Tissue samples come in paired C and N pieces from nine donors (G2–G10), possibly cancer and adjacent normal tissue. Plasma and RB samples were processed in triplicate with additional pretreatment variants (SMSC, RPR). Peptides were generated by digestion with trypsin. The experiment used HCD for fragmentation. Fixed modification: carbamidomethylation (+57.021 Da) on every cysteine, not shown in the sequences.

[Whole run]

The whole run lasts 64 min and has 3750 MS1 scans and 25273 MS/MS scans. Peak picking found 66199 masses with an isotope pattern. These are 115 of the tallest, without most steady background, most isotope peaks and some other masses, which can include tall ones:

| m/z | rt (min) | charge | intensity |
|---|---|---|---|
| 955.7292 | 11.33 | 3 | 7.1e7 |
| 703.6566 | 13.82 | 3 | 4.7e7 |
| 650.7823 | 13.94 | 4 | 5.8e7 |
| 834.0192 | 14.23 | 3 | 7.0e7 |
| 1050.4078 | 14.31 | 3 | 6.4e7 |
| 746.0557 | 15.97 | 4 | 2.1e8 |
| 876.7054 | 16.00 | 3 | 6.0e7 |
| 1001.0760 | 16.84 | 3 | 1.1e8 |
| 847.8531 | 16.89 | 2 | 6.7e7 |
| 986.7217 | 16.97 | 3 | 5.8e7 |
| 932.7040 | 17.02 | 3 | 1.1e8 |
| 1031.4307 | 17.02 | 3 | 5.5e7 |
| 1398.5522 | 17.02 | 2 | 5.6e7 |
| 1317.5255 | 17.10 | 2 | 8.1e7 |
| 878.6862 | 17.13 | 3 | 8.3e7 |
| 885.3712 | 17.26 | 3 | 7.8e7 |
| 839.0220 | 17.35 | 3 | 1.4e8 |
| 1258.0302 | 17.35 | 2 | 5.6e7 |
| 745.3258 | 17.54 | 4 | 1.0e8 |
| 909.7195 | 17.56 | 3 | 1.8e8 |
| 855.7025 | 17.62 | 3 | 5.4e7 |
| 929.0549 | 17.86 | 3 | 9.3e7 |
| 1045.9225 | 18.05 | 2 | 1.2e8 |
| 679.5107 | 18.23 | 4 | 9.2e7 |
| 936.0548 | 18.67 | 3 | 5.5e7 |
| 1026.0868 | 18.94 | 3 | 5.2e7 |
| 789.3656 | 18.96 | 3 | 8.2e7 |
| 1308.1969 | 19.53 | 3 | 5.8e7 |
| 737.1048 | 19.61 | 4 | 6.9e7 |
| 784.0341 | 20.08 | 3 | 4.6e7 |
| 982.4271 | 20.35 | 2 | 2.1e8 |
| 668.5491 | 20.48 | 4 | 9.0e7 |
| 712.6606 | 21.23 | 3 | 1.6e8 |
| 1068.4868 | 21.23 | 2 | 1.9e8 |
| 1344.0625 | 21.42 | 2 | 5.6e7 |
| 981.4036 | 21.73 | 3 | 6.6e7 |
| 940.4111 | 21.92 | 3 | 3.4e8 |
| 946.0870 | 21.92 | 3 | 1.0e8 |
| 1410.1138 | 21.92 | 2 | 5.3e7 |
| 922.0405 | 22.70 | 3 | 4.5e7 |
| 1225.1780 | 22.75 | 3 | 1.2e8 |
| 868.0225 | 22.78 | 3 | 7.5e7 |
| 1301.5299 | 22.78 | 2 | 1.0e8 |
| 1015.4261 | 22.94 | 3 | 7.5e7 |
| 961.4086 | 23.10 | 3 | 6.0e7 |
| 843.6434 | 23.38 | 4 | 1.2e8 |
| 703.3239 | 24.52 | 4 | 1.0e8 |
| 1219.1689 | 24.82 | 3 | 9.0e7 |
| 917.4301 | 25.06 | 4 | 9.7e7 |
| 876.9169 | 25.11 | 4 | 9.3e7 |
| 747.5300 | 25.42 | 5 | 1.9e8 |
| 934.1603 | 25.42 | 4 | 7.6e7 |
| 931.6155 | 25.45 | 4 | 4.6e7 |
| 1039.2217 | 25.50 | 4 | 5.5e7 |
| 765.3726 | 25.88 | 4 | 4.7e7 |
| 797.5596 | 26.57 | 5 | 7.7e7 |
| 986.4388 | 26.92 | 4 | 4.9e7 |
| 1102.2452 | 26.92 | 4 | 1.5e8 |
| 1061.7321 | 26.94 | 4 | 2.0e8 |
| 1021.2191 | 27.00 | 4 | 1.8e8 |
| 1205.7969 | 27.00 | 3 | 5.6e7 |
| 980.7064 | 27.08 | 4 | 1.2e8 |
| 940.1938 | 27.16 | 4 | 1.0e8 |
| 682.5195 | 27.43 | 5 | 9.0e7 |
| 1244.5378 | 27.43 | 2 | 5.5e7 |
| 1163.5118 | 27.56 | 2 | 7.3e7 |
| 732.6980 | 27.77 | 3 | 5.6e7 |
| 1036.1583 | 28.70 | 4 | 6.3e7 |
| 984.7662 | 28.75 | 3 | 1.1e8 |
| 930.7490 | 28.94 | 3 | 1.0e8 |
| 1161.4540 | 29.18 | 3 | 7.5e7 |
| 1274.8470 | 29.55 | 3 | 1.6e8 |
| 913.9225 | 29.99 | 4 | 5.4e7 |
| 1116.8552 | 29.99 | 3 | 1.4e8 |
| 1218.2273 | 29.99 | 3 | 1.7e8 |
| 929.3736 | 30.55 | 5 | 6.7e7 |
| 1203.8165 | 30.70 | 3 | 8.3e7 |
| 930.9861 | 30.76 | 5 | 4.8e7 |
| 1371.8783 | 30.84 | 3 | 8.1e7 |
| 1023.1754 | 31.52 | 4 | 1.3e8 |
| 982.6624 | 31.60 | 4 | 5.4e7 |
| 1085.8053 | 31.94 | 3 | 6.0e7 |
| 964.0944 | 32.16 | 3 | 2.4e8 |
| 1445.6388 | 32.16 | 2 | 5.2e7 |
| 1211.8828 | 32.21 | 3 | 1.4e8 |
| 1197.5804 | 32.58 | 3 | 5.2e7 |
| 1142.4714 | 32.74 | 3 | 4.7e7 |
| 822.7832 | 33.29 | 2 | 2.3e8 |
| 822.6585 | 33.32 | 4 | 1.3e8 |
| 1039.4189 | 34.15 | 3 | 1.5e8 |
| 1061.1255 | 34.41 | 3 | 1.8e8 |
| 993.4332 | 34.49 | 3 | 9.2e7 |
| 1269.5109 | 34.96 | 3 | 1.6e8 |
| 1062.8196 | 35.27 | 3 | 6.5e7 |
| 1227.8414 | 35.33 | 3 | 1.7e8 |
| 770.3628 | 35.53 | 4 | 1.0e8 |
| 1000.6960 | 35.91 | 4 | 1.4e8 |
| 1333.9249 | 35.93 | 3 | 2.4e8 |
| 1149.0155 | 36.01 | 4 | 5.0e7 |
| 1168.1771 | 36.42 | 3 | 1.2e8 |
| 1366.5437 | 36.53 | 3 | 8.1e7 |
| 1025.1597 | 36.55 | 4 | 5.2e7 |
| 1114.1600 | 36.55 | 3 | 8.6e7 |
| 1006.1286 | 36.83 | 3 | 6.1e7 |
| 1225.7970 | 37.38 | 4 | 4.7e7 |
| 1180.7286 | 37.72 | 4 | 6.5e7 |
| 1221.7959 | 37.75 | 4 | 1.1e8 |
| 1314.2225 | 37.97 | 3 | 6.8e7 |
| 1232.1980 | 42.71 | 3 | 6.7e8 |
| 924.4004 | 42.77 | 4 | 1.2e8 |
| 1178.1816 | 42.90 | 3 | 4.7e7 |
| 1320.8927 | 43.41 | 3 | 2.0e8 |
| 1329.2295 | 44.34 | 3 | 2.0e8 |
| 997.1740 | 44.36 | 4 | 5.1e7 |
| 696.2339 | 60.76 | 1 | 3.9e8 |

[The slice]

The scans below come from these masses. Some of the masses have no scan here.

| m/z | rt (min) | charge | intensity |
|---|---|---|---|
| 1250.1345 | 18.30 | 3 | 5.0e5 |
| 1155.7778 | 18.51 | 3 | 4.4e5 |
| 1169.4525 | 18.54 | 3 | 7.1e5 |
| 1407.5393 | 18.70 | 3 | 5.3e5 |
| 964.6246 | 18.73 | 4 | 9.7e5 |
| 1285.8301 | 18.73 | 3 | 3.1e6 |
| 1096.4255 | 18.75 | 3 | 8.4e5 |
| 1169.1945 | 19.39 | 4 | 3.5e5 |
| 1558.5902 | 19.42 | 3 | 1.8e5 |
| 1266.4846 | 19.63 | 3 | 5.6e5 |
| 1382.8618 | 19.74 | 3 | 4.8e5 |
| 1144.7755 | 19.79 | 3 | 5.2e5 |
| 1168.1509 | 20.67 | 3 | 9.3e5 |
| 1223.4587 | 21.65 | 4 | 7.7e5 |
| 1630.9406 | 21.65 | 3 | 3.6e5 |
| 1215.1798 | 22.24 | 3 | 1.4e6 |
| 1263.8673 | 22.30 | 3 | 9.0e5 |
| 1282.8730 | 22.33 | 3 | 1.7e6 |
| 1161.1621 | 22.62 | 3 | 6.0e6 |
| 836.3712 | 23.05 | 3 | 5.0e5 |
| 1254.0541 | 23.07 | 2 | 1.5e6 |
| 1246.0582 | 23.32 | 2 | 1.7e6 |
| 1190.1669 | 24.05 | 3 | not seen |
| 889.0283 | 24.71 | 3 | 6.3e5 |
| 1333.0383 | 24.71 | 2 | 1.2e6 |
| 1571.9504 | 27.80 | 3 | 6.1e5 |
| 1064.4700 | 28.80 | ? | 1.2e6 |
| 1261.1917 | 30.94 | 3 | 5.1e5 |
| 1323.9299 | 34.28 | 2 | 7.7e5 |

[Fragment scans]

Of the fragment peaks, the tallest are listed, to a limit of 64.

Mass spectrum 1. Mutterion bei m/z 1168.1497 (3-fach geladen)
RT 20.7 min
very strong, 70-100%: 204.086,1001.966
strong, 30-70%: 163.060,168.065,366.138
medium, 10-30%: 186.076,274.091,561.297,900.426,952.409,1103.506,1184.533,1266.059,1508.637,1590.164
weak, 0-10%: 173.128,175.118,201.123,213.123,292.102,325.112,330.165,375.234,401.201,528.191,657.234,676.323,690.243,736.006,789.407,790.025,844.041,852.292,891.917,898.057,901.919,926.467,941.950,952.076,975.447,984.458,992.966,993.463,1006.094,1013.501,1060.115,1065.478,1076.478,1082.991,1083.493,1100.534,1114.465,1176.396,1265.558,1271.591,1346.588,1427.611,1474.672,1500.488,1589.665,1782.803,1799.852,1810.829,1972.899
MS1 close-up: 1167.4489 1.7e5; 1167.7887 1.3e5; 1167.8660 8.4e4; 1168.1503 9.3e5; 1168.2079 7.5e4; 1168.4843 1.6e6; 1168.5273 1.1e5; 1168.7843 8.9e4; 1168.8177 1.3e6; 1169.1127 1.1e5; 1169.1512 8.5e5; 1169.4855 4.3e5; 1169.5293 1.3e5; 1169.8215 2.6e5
Peak annotations:
168.065: HexNAc-2H2O
173.128: a2
175.118: y1
186.076: HexNAc-H2O
201.123: b2
204.086: HexNAc
330.165: b3
366.138: HexHexNAc
375.234: y3
401.201: b4
528.191: Hex2HexNAc
561.297: y5
676.323: y6
736.006: Y2^3
789.407: y7
790.025: Y3^3
844.041: Y4^3
898.057: Y5^3
900.426: Y0^2
926.467: y8
1001.966: Y1^2
1013.501: y9
1100.534: y10
1103.506: Y2^2
1184.533: Y3^2
1265.558: Y4^2
1266.059: Y4^2 iso1
1271.591: y12
1346.588: Y5^2
1799.852: Y0
Suggested sequence: SLEAQGNSSHLDADTVR, glycosylated (about 1703 Da of glycan, composition uncertain), probable

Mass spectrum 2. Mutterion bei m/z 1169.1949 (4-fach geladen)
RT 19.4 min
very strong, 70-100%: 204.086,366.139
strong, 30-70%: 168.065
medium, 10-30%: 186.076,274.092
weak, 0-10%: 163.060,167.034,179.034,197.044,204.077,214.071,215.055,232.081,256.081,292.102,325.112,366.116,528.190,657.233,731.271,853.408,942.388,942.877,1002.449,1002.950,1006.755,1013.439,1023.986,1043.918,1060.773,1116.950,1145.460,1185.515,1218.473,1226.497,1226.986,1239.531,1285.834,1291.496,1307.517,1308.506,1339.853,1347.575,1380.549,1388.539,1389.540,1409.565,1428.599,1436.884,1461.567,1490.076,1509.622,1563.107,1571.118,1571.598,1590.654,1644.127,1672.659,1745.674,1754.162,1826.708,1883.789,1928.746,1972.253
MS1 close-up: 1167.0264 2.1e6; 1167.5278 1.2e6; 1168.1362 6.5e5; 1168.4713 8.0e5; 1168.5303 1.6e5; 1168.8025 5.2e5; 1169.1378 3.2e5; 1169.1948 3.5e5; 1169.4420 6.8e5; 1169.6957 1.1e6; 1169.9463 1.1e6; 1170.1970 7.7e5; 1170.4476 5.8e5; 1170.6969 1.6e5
Peak annotations:
168.065: HexNAc-2H2O
186.076: HexNAc-H2O
204.086: HexNAc
274.092: NeuAc-H2O
292.102: NeuAc
366.139: HexHexNAc
528.190: Hex2HexNAc
657.233: HexHexNAcNeuAc
853.408: y7
942.388: Y0^2
1013.439: y8
1043.918: Y1^2
1116.950: Y1+Fuc^2
1145.460: Y2^2
1218.473: Y2+Fuc^2
1226.497: Y3^2
1239.531: y10
1307.517: Y4^2
1388.539: Y5^2
1826.708: y15
1883.789: Y0
Suggested sequence: GPN[Glycan:HexNAc6Hex7Fuc1NeuAc1]CSEPECPGNCHLR, probable

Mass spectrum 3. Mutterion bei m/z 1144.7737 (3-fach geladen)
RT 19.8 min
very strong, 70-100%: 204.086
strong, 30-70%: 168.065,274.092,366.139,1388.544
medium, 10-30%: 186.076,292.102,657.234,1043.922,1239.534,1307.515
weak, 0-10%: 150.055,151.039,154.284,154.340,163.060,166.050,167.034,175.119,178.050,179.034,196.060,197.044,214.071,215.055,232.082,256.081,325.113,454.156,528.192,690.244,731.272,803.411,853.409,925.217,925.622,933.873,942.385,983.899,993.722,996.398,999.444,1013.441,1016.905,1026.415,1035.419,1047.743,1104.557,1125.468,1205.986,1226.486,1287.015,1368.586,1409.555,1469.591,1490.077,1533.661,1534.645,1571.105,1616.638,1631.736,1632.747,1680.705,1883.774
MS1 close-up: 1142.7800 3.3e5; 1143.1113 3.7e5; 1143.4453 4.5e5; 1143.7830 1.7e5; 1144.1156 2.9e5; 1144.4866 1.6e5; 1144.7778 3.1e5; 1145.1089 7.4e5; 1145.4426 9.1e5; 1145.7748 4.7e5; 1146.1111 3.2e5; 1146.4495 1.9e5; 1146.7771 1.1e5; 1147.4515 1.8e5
Peak annotations:
168.065: HexNAc-2H2O
175.119: y1
186.076: HexNAc-H2O
204.086: HexNAc
274.092: NeuAc-H2O
292.102: NeuAc
366.139: HexHexNAc
528.192: Hex2HexNAc
657.234: HexHexNAcNeuAc
853.409: y7
942.385: Y0^2
1013.441: y8
1043.922: Y1^2
1226.486: Y3^2
1239.534: y10
1307.515: Y4^2
1368.586: y11
1388.544: Y5^2
Suggested sequence: GPN[Glycan:HexNAc3Hex4NeuAc1]CSEPECPGNCHLR, probable

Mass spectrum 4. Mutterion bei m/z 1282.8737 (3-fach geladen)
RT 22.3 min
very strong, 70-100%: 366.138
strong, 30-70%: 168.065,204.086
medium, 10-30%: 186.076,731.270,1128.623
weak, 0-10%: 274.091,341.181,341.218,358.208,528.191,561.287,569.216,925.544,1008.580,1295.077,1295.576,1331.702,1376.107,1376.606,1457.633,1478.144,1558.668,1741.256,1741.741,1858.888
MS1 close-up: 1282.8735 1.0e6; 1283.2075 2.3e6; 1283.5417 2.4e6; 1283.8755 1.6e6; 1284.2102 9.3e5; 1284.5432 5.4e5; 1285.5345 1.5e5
Peak annotations:
168.065: HexNAc-2H2O
186.076: HexNAc-H2O
204.086: HexNAc
274.091: NeuAc-H2O
341.181: y3-17
341.218: b3
358.208: y3
366.138: HexHexNAc
528.191: Hex2HexNAc
925.544: Y0
1128.623: Y1
1331.702: Y2
Suggested sequence: LLNINPNK plus an N-glycan near 2920 Da; its composition is open, taking the precursor as the M+1 isotope peak, probable

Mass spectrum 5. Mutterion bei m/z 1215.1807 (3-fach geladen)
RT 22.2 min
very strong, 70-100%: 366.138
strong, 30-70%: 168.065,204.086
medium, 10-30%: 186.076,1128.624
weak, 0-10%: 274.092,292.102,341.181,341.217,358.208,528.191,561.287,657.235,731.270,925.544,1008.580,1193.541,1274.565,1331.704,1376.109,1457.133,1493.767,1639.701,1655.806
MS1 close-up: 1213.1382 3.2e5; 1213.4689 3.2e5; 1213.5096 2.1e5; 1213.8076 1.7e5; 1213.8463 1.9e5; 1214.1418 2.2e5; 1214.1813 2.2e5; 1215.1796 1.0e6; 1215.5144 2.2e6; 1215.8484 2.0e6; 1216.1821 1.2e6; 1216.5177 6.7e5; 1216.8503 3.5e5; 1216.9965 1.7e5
Peak annotations:
168.065: HexNAc-2H2O
186.076: HexNAc-H2O
204.086: HexNAc
341.181: y3-17
341.217: b3
358.208: y3
366.138: HexHexNAc
528.191: Hex2HexNAc
925.544: Y0
1128.624: Y1
1331.704: Y2
1493.767: Y3
1655.806: Y4
Suggested sequence: LLNINPNK plus an N-glycan near 2718 Da; its composition is open, probable

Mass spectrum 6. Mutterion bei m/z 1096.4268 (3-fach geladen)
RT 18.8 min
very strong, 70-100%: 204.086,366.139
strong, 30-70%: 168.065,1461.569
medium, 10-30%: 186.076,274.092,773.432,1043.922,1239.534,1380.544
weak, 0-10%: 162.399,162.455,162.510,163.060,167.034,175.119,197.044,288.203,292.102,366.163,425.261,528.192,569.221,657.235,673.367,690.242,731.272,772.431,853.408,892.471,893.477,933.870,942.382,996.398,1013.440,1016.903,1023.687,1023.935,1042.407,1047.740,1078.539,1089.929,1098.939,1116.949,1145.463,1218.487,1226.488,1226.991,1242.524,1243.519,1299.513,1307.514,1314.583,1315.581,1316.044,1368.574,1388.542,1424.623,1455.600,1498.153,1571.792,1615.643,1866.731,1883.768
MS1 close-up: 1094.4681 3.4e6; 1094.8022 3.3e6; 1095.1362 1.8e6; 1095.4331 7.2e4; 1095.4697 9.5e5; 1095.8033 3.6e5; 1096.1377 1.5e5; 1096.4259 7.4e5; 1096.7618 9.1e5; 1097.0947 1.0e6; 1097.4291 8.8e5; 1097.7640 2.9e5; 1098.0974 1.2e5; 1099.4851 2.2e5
Peak annotations:
168.065: HexNAc-2H2O
175.119: y1
186.076: HexNAc-H2O
204.086: HexNAc
288.203: y2
366.139: HexHexNAc
425.261: y3
528.192: Hex2HexNAc
853.408: y7
942.382: Y0^2
1013.440: y8
1043.922: Y1^2
1116.949: Y1+Fuc^2
1145.463: Y2^2
1218.487: Y2+Fuc^2
1226.488: Y3^2
1226.991: Y3^2 iso1
1239.534: y10
1307.514: Y4^2
1368.574: y11
1388.542: Y5^2
1455.600: y12
1615.643: y13
1883.768: Y0
Suggested sequence: GPNCSEPECPGNCHLR with an N-glycan of about 1404 Da, composition not settled, probable

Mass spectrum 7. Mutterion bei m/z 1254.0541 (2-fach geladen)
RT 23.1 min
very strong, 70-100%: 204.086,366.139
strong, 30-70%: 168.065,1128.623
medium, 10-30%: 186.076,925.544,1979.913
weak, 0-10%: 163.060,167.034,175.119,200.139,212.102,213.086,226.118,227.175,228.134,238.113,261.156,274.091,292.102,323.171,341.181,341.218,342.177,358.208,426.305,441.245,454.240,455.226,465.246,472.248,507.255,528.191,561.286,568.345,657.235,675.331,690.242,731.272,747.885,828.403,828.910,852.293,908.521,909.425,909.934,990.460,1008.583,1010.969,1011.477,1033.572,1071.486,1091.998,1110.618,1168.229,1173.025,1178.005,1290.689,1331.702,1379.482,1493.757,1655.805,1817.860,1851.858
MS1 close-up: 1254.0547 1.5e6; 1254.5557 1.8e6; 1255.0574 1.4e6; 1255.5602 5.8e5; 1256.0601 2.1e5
Peak annotations:
168.065: HexNAc-2H2O
186.076: HexNAc-H2O
200.139: int. LN-28
204.086: HexNAc
212.102: int. NP
227.175: b2
228.134: int. LN
261.156: y2
341.181: y3-17
341.218: b3
342.177: int. NIN
358.208: y3
366.139: HexHexNAc
454.240: y4-18
455.226: y4-17
472.248: y4
528.191: Hex2HexNAc
568.345: b5
828.403: Y4^2
828.910: Y4^2 iso1
909.425: Y5^2
909.934: Y5^2 iso1
925.544: Y0
1128.623: Y1
1331.702: Y2
1493.757: Y3
1655.805: Y4
1817.860: Y5
Suggested sequence: LLNINPNK with an N-glycan of about 1582 Da, composition not settled, probable

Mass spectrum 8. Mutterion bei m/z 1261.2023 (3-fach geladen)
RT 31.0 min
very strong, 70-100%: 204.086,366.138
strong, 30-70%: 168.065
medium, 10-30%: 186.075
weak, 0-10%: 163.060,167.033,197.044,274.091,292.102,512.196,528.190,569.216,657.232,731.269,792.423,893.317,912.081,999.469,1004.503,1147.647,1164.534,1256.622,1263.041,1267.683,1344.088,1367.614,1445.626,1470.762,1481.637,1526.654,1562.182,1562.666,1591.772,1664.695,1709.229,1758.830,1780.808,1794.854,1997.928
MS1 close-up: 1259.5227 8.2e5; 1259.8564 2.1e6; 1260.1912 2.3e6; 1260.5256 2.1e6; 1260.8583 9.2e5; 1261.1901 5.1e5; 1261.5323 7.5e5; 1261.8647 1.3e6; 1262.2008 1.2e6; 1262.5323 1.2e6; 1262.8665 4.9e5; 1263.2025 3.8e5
Peak annotations:
168.065: HexNAc-2H2O
186.075: HexNAc-H2O
204.086: HexNAc
274.091: NeuAc-H2O
292.102: NeuAc
366.138: HexHexNAc
512.196: HexHexNAcFuc
528.190: Hex2HexNAc
657.232: HexHexNAcNeuAc
792.423: y7
999.469: Y2^2
1004.503: y9
1164.534: y10
1591.772: Y0
1794.854: Y1
1997.928: Y2
Suggested sequence: NLTVCPDGALFEQK plus an N-glycan near 2190 Da; its composition is open, probable

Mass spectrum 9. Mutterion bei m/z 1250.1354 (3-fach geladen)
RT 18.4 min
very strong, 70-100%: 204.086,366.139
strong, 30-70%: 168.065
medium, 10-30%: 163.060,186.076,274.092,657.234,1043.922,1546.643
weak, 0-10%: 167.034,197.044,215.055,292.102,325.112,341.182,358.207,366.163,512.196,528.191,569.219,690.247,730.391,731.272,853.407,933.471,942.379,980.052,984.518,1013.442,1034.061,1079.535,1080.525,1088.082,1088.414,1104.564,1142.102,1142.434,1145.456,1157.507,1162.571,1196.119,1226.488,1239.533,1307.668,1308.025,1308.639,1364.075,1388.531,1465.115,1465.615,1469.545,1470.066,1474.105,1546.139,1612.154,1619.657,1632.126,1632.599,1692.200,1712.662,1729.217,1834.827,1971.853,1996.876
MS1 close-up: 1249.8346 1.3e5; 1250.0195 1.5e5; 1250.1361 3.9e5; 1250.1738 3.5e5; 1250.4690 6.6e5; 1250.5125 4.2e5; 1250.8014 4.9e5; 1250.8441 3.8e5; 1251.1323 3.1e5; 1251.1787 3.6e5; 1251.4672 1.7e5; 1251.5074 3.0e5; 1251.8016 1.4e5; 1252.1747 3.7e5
Peak annotations:
168.065: HexNAc-2H2O
186.076: HexNAc-H2O
204.086: HexNAc
366.139: HexHexNAc
528.191: Hex2HexNAc
853.407: y7
942.379: Y0^2
1013.442: y8
1043.922: Y1^2
1145.456: Y2^2
1226.488: Y3^2
1239.533: y10
1388.531: Y5^2
1712.662: y14-17
Suggested sequence: GPNCSEPECPGNCHLR plus an N-glycan near 1865 Da; its composition is open, probable

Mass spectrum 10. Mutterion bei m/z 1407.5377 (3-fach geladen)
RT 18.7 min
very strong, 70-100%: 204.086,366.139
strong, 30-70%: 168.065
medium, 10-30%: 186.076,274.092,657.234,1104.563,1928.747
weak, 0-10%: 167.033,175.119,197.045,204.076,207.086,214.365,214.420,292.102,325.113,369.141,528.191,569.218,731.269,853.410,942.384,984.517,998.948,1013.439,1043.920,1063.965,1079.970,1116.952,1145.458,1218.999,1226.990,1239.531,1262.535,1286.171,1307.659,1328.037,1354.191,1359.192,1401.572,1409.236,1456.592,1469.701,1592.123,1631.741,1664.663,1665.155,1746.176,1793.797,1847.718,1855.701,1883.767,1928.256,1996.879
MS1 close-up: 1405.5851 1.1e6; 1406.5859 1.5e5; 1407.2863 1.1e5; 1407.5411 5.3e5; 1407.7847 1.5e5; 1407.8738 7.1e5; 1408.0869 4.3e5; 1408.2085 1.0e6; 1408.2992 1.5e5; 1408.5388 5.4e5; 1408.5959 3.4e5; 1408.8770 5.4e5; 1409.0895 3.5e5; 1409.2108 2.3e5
Peak annotations:
168.065: HexNAc-2H2O
175.119: y1
186.076: HexNAc-H2O
204.086: HexNAc
366.139: HexHexNAc
528.191: Hex2HexNAc
853.410: y7
942.384: Y0^2
1013.439: y8
1043.920: Y1^2
1116.952: Y1+Fuc^2
1145.458: Y2^2
1239.531: y10
1883.767: Y0
Suggested sequence: GPNCSEPECPGNCHLR, glycosylated (about 2337 Da of glycan, composition uncertain), probable

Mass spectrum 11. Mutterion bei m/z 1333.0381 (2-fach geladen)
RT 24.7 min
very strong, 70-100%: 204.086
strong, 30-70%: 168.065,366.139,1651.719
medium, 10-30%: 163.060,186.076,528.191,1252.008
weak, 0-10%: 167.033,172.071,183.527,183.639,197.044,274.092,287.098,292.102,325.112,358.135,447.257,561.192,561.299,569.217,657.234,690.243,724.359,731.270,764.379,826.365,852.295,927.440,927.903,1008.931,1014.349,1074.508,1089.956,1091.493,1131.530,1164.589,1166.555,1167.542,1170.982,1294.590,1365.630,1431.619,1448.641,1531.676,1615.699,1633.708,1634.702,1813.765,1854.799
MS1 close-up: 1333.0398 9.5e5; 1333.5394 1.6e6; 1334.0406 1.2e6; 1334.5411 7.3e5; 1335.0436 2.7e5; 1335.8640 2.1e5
Peak annotations:
168.065: HexNAc-2H2O
172.071: b2
186.076: HexNAc-H2O
204.086: HexNAc
287.098: b3
358.135: b4
366.139: HexHexNAc
447.257: y4
528.191: Hex2HexNAc
561.192: b6-17
561.299: y5
724.359: y6
826.365: Y1^2
927.903: Y2^2
1008.931: Y3^2
1089.956: Y4^2
1170.982: Y5^2
1448.641: Y0
1651.719: Y1
1854.799: Y2
Suggested sequence: NGDAYGFYNNSVK plus an N-glycan near 1216 Da; its composition is open, probable

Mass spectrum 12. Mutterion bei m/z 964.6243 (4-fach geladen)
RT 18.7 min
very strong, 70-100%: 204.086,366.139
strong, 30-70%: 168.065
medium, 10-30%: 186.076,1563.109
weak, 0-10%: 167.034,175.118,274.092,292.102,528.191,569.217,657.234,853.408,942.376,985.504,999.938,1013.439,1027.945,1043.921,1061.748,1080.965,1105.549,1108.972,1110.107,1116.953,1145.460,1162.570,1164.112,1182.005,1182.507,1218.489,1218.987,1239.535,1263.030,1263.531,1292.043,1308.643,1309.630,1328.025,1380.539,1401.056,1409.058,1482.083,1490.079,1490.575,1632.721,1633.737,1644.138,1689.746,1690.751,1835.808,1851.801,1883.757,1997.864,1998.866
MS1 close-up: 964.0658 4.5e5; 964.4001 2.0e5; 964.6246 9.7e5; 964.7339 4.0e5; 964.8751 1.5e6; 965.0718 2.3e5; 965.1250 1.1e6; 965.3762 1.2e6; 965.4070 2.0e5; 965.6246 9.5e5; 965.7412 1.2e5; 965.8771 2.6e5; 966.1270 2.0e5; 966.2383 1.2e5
Peak annotations:
168.065: HexNAc-2H2O
175.118: y1
186.076: HexNAc-H2O
204.086: HexNAc
366.139: HexHexNAc
528.191: Hex2HexNAc
853.408: y7
942.376: Y0^2
1013.439: y8
1043.921: Y1^2
1116.953: Y1+Fuc^2
1145.460: Y2^2
1218.489: Y2+Fuc^2
1218.987: Y2+Fuc^2 iso1
1239.535: y10
1883.757: Y0
Suggested sequence: GPNCSEPECPGNCHLR plus an N-glycan near 1972 Da; its composition is open, probable

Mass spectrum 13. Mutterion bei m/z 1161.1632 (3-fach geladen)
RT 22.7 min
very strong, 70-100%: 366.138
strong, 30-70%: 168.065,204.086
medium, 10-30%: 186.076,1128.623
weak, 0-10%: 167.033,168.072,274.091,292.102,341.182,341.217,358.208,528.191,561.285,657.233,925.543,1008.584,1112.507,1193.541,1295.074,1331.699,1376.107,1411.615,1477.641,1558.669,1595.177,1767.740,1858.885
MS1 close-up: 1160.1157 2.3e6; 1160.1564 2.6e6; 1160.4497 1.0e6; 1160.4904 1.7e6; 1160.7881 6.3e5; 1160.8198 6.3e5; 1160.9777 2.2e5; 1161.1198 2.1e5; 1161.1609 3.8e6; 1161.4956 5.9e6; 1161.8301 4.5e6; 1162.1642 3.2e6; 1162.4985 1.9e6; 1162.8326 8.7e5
Peak annotations:
168.065: HexNAc-2H2O
186.076: HexNAc-H2O
204.086: HexNAc
341.182: y3-17
341.217: b3
358.208: y3
366.138: HexHexNAc
528.191: Hex2HexNAc
925.543: Y0
1128.623: Y1
1331.699: Y2
Suggested sequence: LLNINPNK, glycosylated (about 2556 Da of glycan, composition uncertain), probable

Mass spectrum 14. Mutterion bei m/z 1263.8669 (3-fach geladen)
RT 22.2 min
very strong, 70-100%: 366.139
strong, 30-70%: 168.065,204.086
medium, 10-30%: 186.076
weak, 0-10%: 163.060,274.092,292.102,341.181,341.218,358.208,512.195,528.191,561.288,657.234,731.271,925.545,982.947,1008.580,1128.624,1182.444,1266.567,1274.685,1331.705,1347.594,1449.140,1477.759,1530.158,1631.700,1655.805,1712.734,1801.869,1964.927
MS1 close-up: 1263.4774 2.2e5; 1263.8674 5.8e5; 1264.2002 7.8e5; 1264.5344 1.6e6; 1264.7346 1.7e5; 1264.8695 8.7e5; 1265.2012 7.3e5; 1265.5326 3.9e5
Peak annotations:
168.065: HexNAc-2H2O
186.076: HexNAc-H2O
204.086: HexNAc
341.181: y3-17
341.218: b3
358.208: y3
366.139: HexHexNAc
512.195: HexHexNAcFuc
528.191: Hex2HexNAc
925.545: Y0
1128.624: Y1
1274.685: Y1+Fuc
1331.705: Y2
1477.759: Y2+Fuc
1655.805: Y4
Suggested sequence: LLNINPNK, glycosylated (about 2864 Da of glycan, composition uncertain), probable

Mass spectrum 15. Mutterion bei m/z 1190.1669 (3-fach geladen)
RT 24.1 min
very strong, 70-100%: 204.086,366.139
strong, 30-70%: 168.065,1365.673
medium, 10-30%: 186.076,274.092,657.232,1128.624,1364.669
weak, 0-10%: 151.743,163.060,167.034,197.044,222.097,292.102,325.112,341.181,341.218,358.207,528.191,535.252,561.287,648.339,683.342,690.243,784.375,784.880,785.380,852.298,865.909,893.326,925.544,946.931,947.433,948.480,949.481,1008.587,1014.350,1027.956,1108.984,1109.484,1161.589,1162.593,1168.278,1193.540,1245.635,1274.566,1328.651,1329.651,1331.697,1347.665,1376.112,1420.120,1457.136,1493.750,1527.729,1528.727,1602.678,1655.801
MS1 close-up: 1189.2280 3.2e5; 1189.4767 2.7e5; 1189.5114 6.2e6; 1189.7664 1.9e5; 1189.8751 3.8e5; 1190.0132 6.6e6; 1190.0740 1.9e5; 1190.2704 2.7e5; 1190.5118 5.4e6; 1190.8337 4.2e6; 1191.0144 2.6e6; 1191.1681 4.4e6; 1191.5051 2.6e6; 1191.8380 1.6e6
Peak annotations:
168.065: HexNAc-2H2O
186.076: HexNAc-H2O
204.086: HexNAc
274.092: NeuAc-H2O
292.102: NeuAc
341.181: y3-17
341.218: b3
358.207: y3
366.139: HexHexNAc
528.191: Hex2HexNAc
657.232: HexHexNAcNeuAc
925.544: Y0
1128.624: Y1
1331.697: Y2
1493.750: Y3
1655.801: Y4
Suggested sequence: LLNINPNK plus an N-glycan near 2642 Da; its composition is open, taking the precursor as the M+1 isotope peak, probable

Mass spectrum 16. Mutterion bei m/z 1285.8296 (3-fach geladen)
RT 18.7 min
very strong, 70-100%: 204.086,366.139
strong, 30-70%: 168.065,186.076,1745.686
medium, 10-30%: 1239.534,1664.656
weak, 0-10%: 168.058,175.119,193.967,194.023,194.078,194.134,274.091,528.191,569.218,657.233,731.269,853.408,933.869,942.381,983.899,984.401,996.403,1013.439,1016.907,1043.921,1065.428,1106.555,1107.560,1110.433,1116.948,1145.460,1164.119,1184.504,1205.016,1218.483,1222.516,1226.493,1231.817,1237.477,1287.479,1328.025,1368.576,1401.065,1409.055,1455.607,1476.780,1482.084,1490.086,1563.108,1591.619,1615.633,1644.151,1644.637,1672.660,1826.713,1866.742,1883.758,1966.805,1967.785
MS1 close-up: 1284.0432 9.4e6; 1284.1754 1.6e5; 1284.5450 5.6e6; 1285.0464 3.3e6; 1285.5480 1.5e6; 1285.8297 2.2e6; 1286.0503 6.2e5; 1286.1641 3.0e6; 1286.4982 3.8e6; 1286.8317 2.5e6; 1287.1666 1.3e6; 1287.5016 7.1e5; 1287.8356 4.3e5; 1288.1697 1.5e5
Peak annotations:
168.065: HexNAc-2H2O
175.119: y1
186.076: HexNAc-H2O
204.086: HexNAc
366.139: HexHexNAc
528.191: Hex2HexNAc
853.408: y7
942.381: Y0^2
996.403: y8-17
1013.439: y8
1043.921: Y1^2
1116.948: Y1+Fuc^2
1145.460: Y2^2
1218.483: Y2+Fuc^2
1222.516: y10-17
1226.493: Y3^2
1239.534: y10
1368.576: y11
1455.607: y12
1615.633: y13
1883.758: Y0
Suggested sequence: GPN[Glycan:HexNAc5Hex5Fuc1]CSEPECPGNCHLR, probable

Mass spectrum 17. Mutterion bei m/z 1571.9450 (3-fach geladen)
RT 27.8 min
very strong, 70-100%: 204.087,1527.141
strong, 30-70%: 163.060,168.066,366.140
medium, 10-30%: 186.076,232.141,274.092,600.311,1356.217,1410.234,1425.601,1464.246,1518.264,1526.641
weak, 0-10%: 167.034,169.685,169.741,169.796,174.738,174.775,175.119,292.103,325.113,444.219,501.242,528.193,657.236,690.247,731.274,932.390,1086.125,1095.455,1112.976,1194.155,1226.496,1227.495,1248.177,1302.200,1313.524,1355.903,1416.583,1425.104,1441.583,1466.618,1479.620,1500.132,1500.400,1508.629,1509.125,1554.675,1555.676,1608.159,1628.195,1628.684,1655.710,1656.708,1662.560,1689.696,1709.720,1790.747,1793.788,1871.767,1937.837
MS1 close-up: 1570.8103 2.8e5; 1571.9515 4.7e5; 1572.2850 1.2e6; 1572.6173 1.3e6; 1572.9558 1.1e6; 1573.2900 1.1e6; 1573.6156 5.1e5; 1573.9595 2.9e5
Peak annotations:
168.066: HexNAc-2H2O
175.119: y1
186.076: HexNAc-H2O
204.087: HexNAc
232.141: y2
366.140: HexHexNAc
444.219: y4
501.242: y5
528.193: Hex2HexNAc
600.311: y6
932.390: y9
1095.455: y10
1226.496: y11
1227.495: y11 iso1
1313.524: y12
1425.104: Y0^2
1425.601: Y0^2 iso1
1441.583: y13
1526.641: Y1^2
1527.141: Y1^2 iso1
1554.675: y14
1555.676: y14 iso1
1628.195: Y2^2
1628.684: Y2^2 iso1
1655.710: y15
1656.708: y15 iso1
Suggested sequence: GYYNQSEAGSHTLQSMYGCDVGPDGR, glycosylated (about 1865 Da of glycan, composition uncertain), probable

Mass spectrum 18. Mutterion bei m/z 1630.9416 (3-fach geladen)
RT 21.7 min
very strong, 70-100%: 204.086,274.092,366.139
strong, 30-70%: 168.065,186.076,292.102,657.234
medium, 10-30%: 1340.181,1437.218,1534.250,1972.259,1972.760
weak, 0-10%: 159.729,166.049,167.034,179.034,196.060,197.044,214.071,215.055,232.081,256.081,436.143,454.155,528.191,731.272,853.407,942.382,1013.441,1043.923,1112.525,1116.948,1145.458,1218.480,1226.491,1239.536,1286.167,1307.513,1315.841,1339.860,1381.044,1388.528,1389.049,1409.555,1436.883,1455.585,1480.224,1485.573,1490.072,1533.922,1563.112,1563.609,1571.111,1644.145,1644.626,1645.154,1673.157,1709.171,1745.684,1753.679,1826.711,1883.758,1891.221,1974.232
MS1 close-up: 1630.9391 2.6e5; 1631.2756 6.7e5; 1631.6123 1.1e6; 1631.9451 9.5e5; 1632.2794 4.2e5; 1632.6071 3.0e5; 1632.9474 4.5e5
Peak annotations:
168.065: HexNAc-2H2O
186.076: HexNAc-H2O
204.086: HexNAc
274.092: NeuAc-H2O
292.102: NeuAc
366.139: HexHexNAc
528.191: Hex2HexNAc
657.234: HexHexNAcNeuAc
853.407: y7
942.382: Y0^2
1013.441: y8
1043.923: Y1^2
1116.948: Y1+Fuc^2
1145.458: Y2^2
1218.480: Y2+Fuc^2
1226.491: Y3^2
1239.536: y10
1307.513: Y4^2
1388.528: Y5^2
1455.585: y12
1826.711: y15
1883.758: Y0
Suggested sequence: GPN[Glycan:HexNAc5Hex6Fuc1NeuAc3]CSEPECPGNCHLR, probable

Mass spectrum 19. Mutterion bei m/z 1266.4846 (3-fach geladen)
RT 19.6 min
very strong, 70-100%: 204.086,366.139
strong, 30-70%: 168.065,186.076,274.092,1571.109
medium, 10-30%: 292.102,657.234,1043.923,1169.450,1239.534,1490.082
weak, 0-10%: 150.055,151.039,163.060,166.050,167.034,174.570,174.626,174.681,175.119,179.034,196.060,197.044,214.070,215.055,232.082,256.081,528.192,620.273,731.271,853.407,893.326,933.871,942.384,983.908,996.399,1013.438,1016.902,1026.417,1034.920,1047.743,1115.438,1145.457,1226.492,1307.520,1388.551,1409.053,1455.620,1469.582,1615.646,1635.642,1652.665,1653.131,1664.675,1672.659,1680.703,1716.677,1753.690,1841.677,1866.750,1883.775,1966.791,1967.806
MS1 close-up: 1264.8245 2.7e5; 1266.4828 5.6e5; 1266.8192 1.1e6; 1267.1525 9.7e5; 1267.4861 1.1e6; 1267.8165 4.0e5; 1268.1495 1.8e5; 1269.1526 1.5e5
Peak annotations:
168.065: HexNAc-2H2O
175.119: y1
186.076: HexNAc-H2O
204.086: HexNAc
274.092: NeuAc-H2O
292.102: NeuAc
366.139: HexHexNAc
528.192: Hex2HexNAc
620.273: y10^2
657.234: HexHexNAcNeuAc
853.407: y7
942.384: Y0^2
996.399: y8-17
1013.438: y8
1043.923: Y1^2
1145.457: Y2^2
1226.492: Y3^2
1239.534: y10
1307.520: Y4^2
1388.551: Y5^2
1455.620: y12
1615.646: y13
1883.775: Y0
Suggested sequence: GPN[Glycan:HexNAc4Hex5NeuAc1]CSEPECPGNCHLR, probable

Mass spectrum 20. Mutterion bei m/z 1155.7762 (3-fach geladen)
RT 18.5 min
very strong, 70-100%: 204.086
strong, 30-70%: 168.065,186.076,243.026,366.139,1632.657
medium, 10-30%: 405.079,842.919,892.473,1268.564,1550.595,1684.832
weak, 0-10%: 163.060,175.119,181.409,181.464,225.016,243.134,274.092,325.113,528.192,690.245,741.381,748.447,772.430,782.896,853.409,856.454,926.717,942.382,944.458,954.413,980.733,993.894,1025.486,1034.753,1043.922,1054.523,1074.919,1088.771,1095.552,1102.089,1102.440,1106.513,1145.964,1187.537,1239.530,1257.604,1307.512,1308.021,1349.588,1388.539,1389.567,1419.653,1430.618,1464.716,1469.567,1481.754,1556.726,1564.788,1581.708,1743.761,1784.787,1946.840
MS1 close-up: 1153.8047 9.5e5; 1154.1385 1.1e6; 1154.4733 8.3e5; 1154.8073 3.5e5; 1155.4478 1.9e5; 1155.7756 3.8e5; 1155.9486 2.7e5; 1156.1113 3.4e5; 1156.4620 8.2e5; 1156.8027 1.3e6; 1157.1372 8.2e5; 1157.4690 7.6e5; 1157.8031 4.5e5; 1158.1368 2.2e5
Peak annotations:
168.065: HexNAc-2H2O
175.119: y1
186.076: HexNAc-H2O
204.086: HexNAc
366.139: HexHexNAc
528.192: Hex2HexNAc
853.409: y7
942.382: Y0^2
1043.922: Y1^2
1239.530: y10
1307.512: Y4^2
1308.021: Y4^2 iso1
1388.539: Y5^2
Suggested sequence: GPNCSEPECPGNCHLR carrying about 1582 Da of N-glycan of unsettled composition, probable

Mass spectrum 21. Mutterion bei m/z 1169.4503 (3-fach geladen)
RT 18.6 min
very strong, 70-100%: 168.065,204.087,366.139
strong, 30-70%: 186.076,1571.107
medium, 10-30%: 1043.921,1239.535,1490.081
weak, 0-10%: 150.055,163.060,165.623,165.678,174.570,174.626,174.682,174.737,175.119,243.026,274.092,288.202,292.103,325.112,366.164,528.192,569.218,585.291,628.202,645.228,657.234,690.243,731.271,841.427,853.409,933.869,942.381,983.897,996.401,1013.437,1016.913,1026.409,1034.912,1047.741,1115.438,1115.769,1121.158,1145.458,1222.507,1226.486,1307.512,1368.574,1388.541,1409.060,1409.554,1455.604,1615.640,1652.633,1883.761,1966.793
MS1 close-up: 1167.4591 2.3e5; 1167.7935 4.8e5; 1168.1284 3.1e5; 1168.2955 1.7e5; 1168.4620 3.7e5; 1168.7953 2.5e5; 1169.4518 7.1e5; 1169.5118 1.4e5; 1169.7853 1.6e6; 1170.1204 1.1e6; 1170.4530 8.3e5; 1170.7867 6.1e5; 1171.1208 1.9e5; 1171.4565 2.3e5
Peak annotations:
168.065: HexNAc-2H2O
175.119: y1
186.076: HexNAc-H2O
204.087: HexNAc
288.202: y2
366.139: HexHexNAc
528.192: Hex2HexNAc
585.291: y4
628.202: b6-17
645.228: b6
853.409: y7
942.381: Y0^2
1013.437: y8
1043.921: Y1^2
1145.458: Y2^2
1222.507: y10-17
1226.486: Y3^2
1239.535: y10
1307.512: Y4^2
1368.574: y11
1388.541: Y5^2
1455.604: y12
1615.640: y13
1883.761: Y0
Suggested sequence: GPNCSEPECPGNCHLR with an N-glycan of about 1623 Da, composition not settled, probable

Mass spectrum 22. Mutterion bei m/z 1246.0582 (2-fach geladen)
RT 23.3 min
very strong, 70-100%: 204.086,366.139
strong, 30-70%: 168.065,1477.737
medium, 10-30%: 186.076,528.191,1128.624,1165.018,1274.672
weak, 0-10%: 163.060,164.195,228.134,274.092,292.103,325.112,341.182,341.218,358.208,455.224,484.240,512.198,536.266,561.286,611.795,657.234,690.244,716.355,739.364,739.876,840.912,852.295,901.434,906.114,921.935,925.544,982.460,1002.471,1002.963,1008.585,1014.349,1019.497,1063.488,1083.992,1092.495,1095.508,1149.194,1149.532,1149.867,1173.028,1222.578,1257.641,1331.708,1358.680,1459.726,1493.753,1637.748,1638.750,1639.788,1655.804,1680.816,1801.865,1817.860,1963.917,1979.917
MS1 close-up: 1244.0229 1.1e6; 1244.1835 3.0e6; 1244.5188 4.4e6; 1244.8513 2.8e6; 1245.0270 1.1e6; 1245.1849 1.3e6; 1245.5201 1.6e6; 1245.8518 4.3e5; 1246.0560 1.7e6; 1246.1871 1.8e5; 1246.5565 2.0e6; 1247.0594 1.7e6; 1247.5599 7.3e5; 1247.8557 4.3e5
Peak annotations:
168.065: HexNAc-2H2O
186.076: HexNAc-H2O
204.086: HexNAc
228.134: int. LN
341.182: y3-17
341.218: b3
358.208: y3
366.139: HexHexNAc
455.224: y4-17
512.198: HexHexNAcFuc
528.191: Hex2HexNAc
925.544: Y0
1128.624: Y1
1274.672: Y1+Fuc
1331.708: Y2
1477.737: Y2+Fuc
1493.753: Y3
1655.804: Y4
1817.860: Y5
Suggested sequence: LLNINPNK plus an N-glycan near 1566 Da; its composition is open, probable

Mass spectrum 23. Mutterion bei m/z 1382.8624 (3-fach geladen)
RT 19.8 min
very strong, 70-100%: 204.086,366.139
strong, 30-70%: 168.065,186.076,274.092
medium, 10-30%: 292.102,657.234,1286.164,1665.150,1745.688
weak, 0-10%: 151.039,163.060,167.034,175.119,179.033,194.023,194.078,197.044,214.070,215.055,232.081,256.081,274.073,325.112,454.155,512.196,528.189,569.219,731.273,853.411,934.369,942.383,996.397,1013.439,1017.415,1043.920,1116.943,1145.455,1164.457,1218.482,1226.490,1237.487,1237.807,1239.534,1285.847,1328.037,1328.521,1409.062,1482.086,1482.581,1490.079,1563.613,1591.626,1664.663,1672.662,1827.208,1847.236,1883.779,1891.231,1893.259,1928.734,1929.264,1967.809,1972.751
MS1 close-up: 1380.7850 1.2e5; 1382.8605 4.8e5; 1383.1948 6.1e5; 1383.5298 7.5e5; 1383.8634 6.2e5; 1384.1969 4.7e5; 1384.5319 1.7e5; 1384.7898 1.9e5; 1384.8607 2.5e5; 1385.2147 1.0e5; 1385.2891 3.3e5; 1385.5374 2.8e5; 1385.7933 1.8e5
Peak annotations:
168.065: HexNAc-2H2O
175.119: y1
186.076: HexNAc-H2O
204.086: HexNAc
274.092: NeuAc-H2O
292.102: NeuAc
366.139: HexHexNAc
512.196: HexHexNAcFuc
528.189: Hex2HexNAc
657.234: HexHexNAcNeuAc
853.411: y7
942.383: Y0^2
996.397: y8-17
1013.439: y8
1043.920: Y1^2
1116.943: Y1+Fuc^2
1145.455: Y2^2
1218.482: Y2+Fuc^2
1226.490: Y3^2
1239.534: y10
1883.779: Y0
Suggested sequence: GPN[Glycan:HexNAc5Hex5Fuc1NeuAc1]CSEPECPGNCHLR, probable

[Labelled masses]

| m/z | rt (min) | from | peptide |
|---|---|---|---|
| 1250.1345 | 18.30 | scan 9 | GPNCSEPECPGNCHLR carrying about 1865 Da of N-glycan of unsettled composition |
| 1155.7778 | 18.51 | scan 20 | GPNCSEPECPGNCHLR carrying about 1582 Da of N-glycan of unsettled composition |
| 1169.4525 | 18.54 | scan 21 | GPNCSEPECPGNCHLR carrying about 1623 Da of N-glycan of unsettled composition |
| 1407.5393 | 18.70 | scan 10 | GPNCSEPECPGNCHLR with an N-glycan of about 2337 Da, composition not settled |
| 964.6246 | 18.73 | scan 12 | GPNCSEPECPGNCHLR, glycosylated (about 1972 Da of glycan, composition uncertain) |
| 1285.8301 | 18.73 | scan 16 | GPN[Glycan:HexNAc5Hex5Fuc1]CSEPECPGNCHLR |
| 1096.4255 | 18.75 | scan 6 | GPNCSEPECPGNCHLR, glycosylated (about 1404 Da of glycan, composition uncertain) |
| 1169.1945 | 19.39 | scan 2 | GPN[Glycan:HexNAc6Hex7Fuc1NeuAc1]CSEPECPGNCHLR |
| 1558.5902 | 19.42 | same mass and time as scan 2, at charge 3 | GPN[Glycan:HexNAc6Hex7Fuc1NeuAc1]CSEPECPGNCHLR |
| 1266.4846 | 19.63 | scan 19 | GPN[Glycan:HexNAc4Hex5NeuAc1]CSEPECPGNCHLR |
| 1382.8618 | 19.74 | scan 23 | GPN[Glycan:HexNAc5Hex5Fuc1NeuAc1]CSEPECPGNCHLR |
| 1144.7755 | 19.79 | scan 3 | GPN[Glycan:HexNAc3Hex4NeuAc1]CSEPECPGNCHLR |
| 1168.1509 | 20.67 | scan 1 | SLEAQGNSSHLDADTVR with an N-glycan of about 1703 Da, composition not settled |
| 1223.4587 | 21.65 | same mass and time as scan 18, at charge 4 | GPN[Glycan:HexNAc5Hex6Fuc1NeuAc3]CSEPECPGNCHLR |
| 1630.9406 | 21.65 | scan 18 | GPN[Glycan:HexNAc5Hex6Fuc1NeuAc3]CSEPECPGNCHLR |
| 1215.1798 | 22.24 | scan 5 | LLNINPNK with an N-glycan of about 2718 Da, composition not settled |
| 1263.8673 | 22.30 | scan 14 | LLNINPNK plus an N-glycan near 2864 Da; its composition is open |
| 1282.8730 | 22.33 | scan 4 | LLNINPNK with an N-glycan of about 2920 Da, composition not settled, taking the precursor as the M+1 isotope peak |
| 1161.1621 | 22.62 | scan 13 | LLNINPNK with an N-glycan of about 2556 Da, composition not settled |
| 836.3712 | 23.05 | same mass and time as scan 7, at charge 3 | LLNINPNK carrying about 1582 Da of N-glycan of unsettled composition |
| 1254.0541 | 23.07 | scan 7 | LLNINPNK plus an N-glycan near 1582 Da; its composition is open |
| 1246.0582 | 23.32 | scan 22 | LLNINPNK, glycosylated (about 1566 Da of glycan, composition uncertain) |
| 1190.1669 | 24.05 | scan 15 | LLNINPNK with an N-glycan of about 2642 Da, composition not settled, taking the precursor as the M+1 isotope peak |
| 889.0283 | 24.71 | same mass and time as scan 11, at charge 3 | NGDAYGFYNNSVK plus an N-glycan near 1216 Da; its composition is open |
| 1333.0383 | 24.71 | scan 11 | NGDAYGFYNNSVK carrying about 1216 Da of N-glycan of unsettled composition |
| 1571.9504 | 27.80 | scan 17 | GYYNQSEAGSHTLQSMYGCDVGPDGR with an N-glycan of about 1865 Da, composition not settled |
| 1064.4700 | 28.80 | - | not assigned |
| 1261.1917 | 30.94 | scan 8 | NLTVCPDGALFEQK, glycosylated (about 2190 Da of glycan, composition uncertain) |
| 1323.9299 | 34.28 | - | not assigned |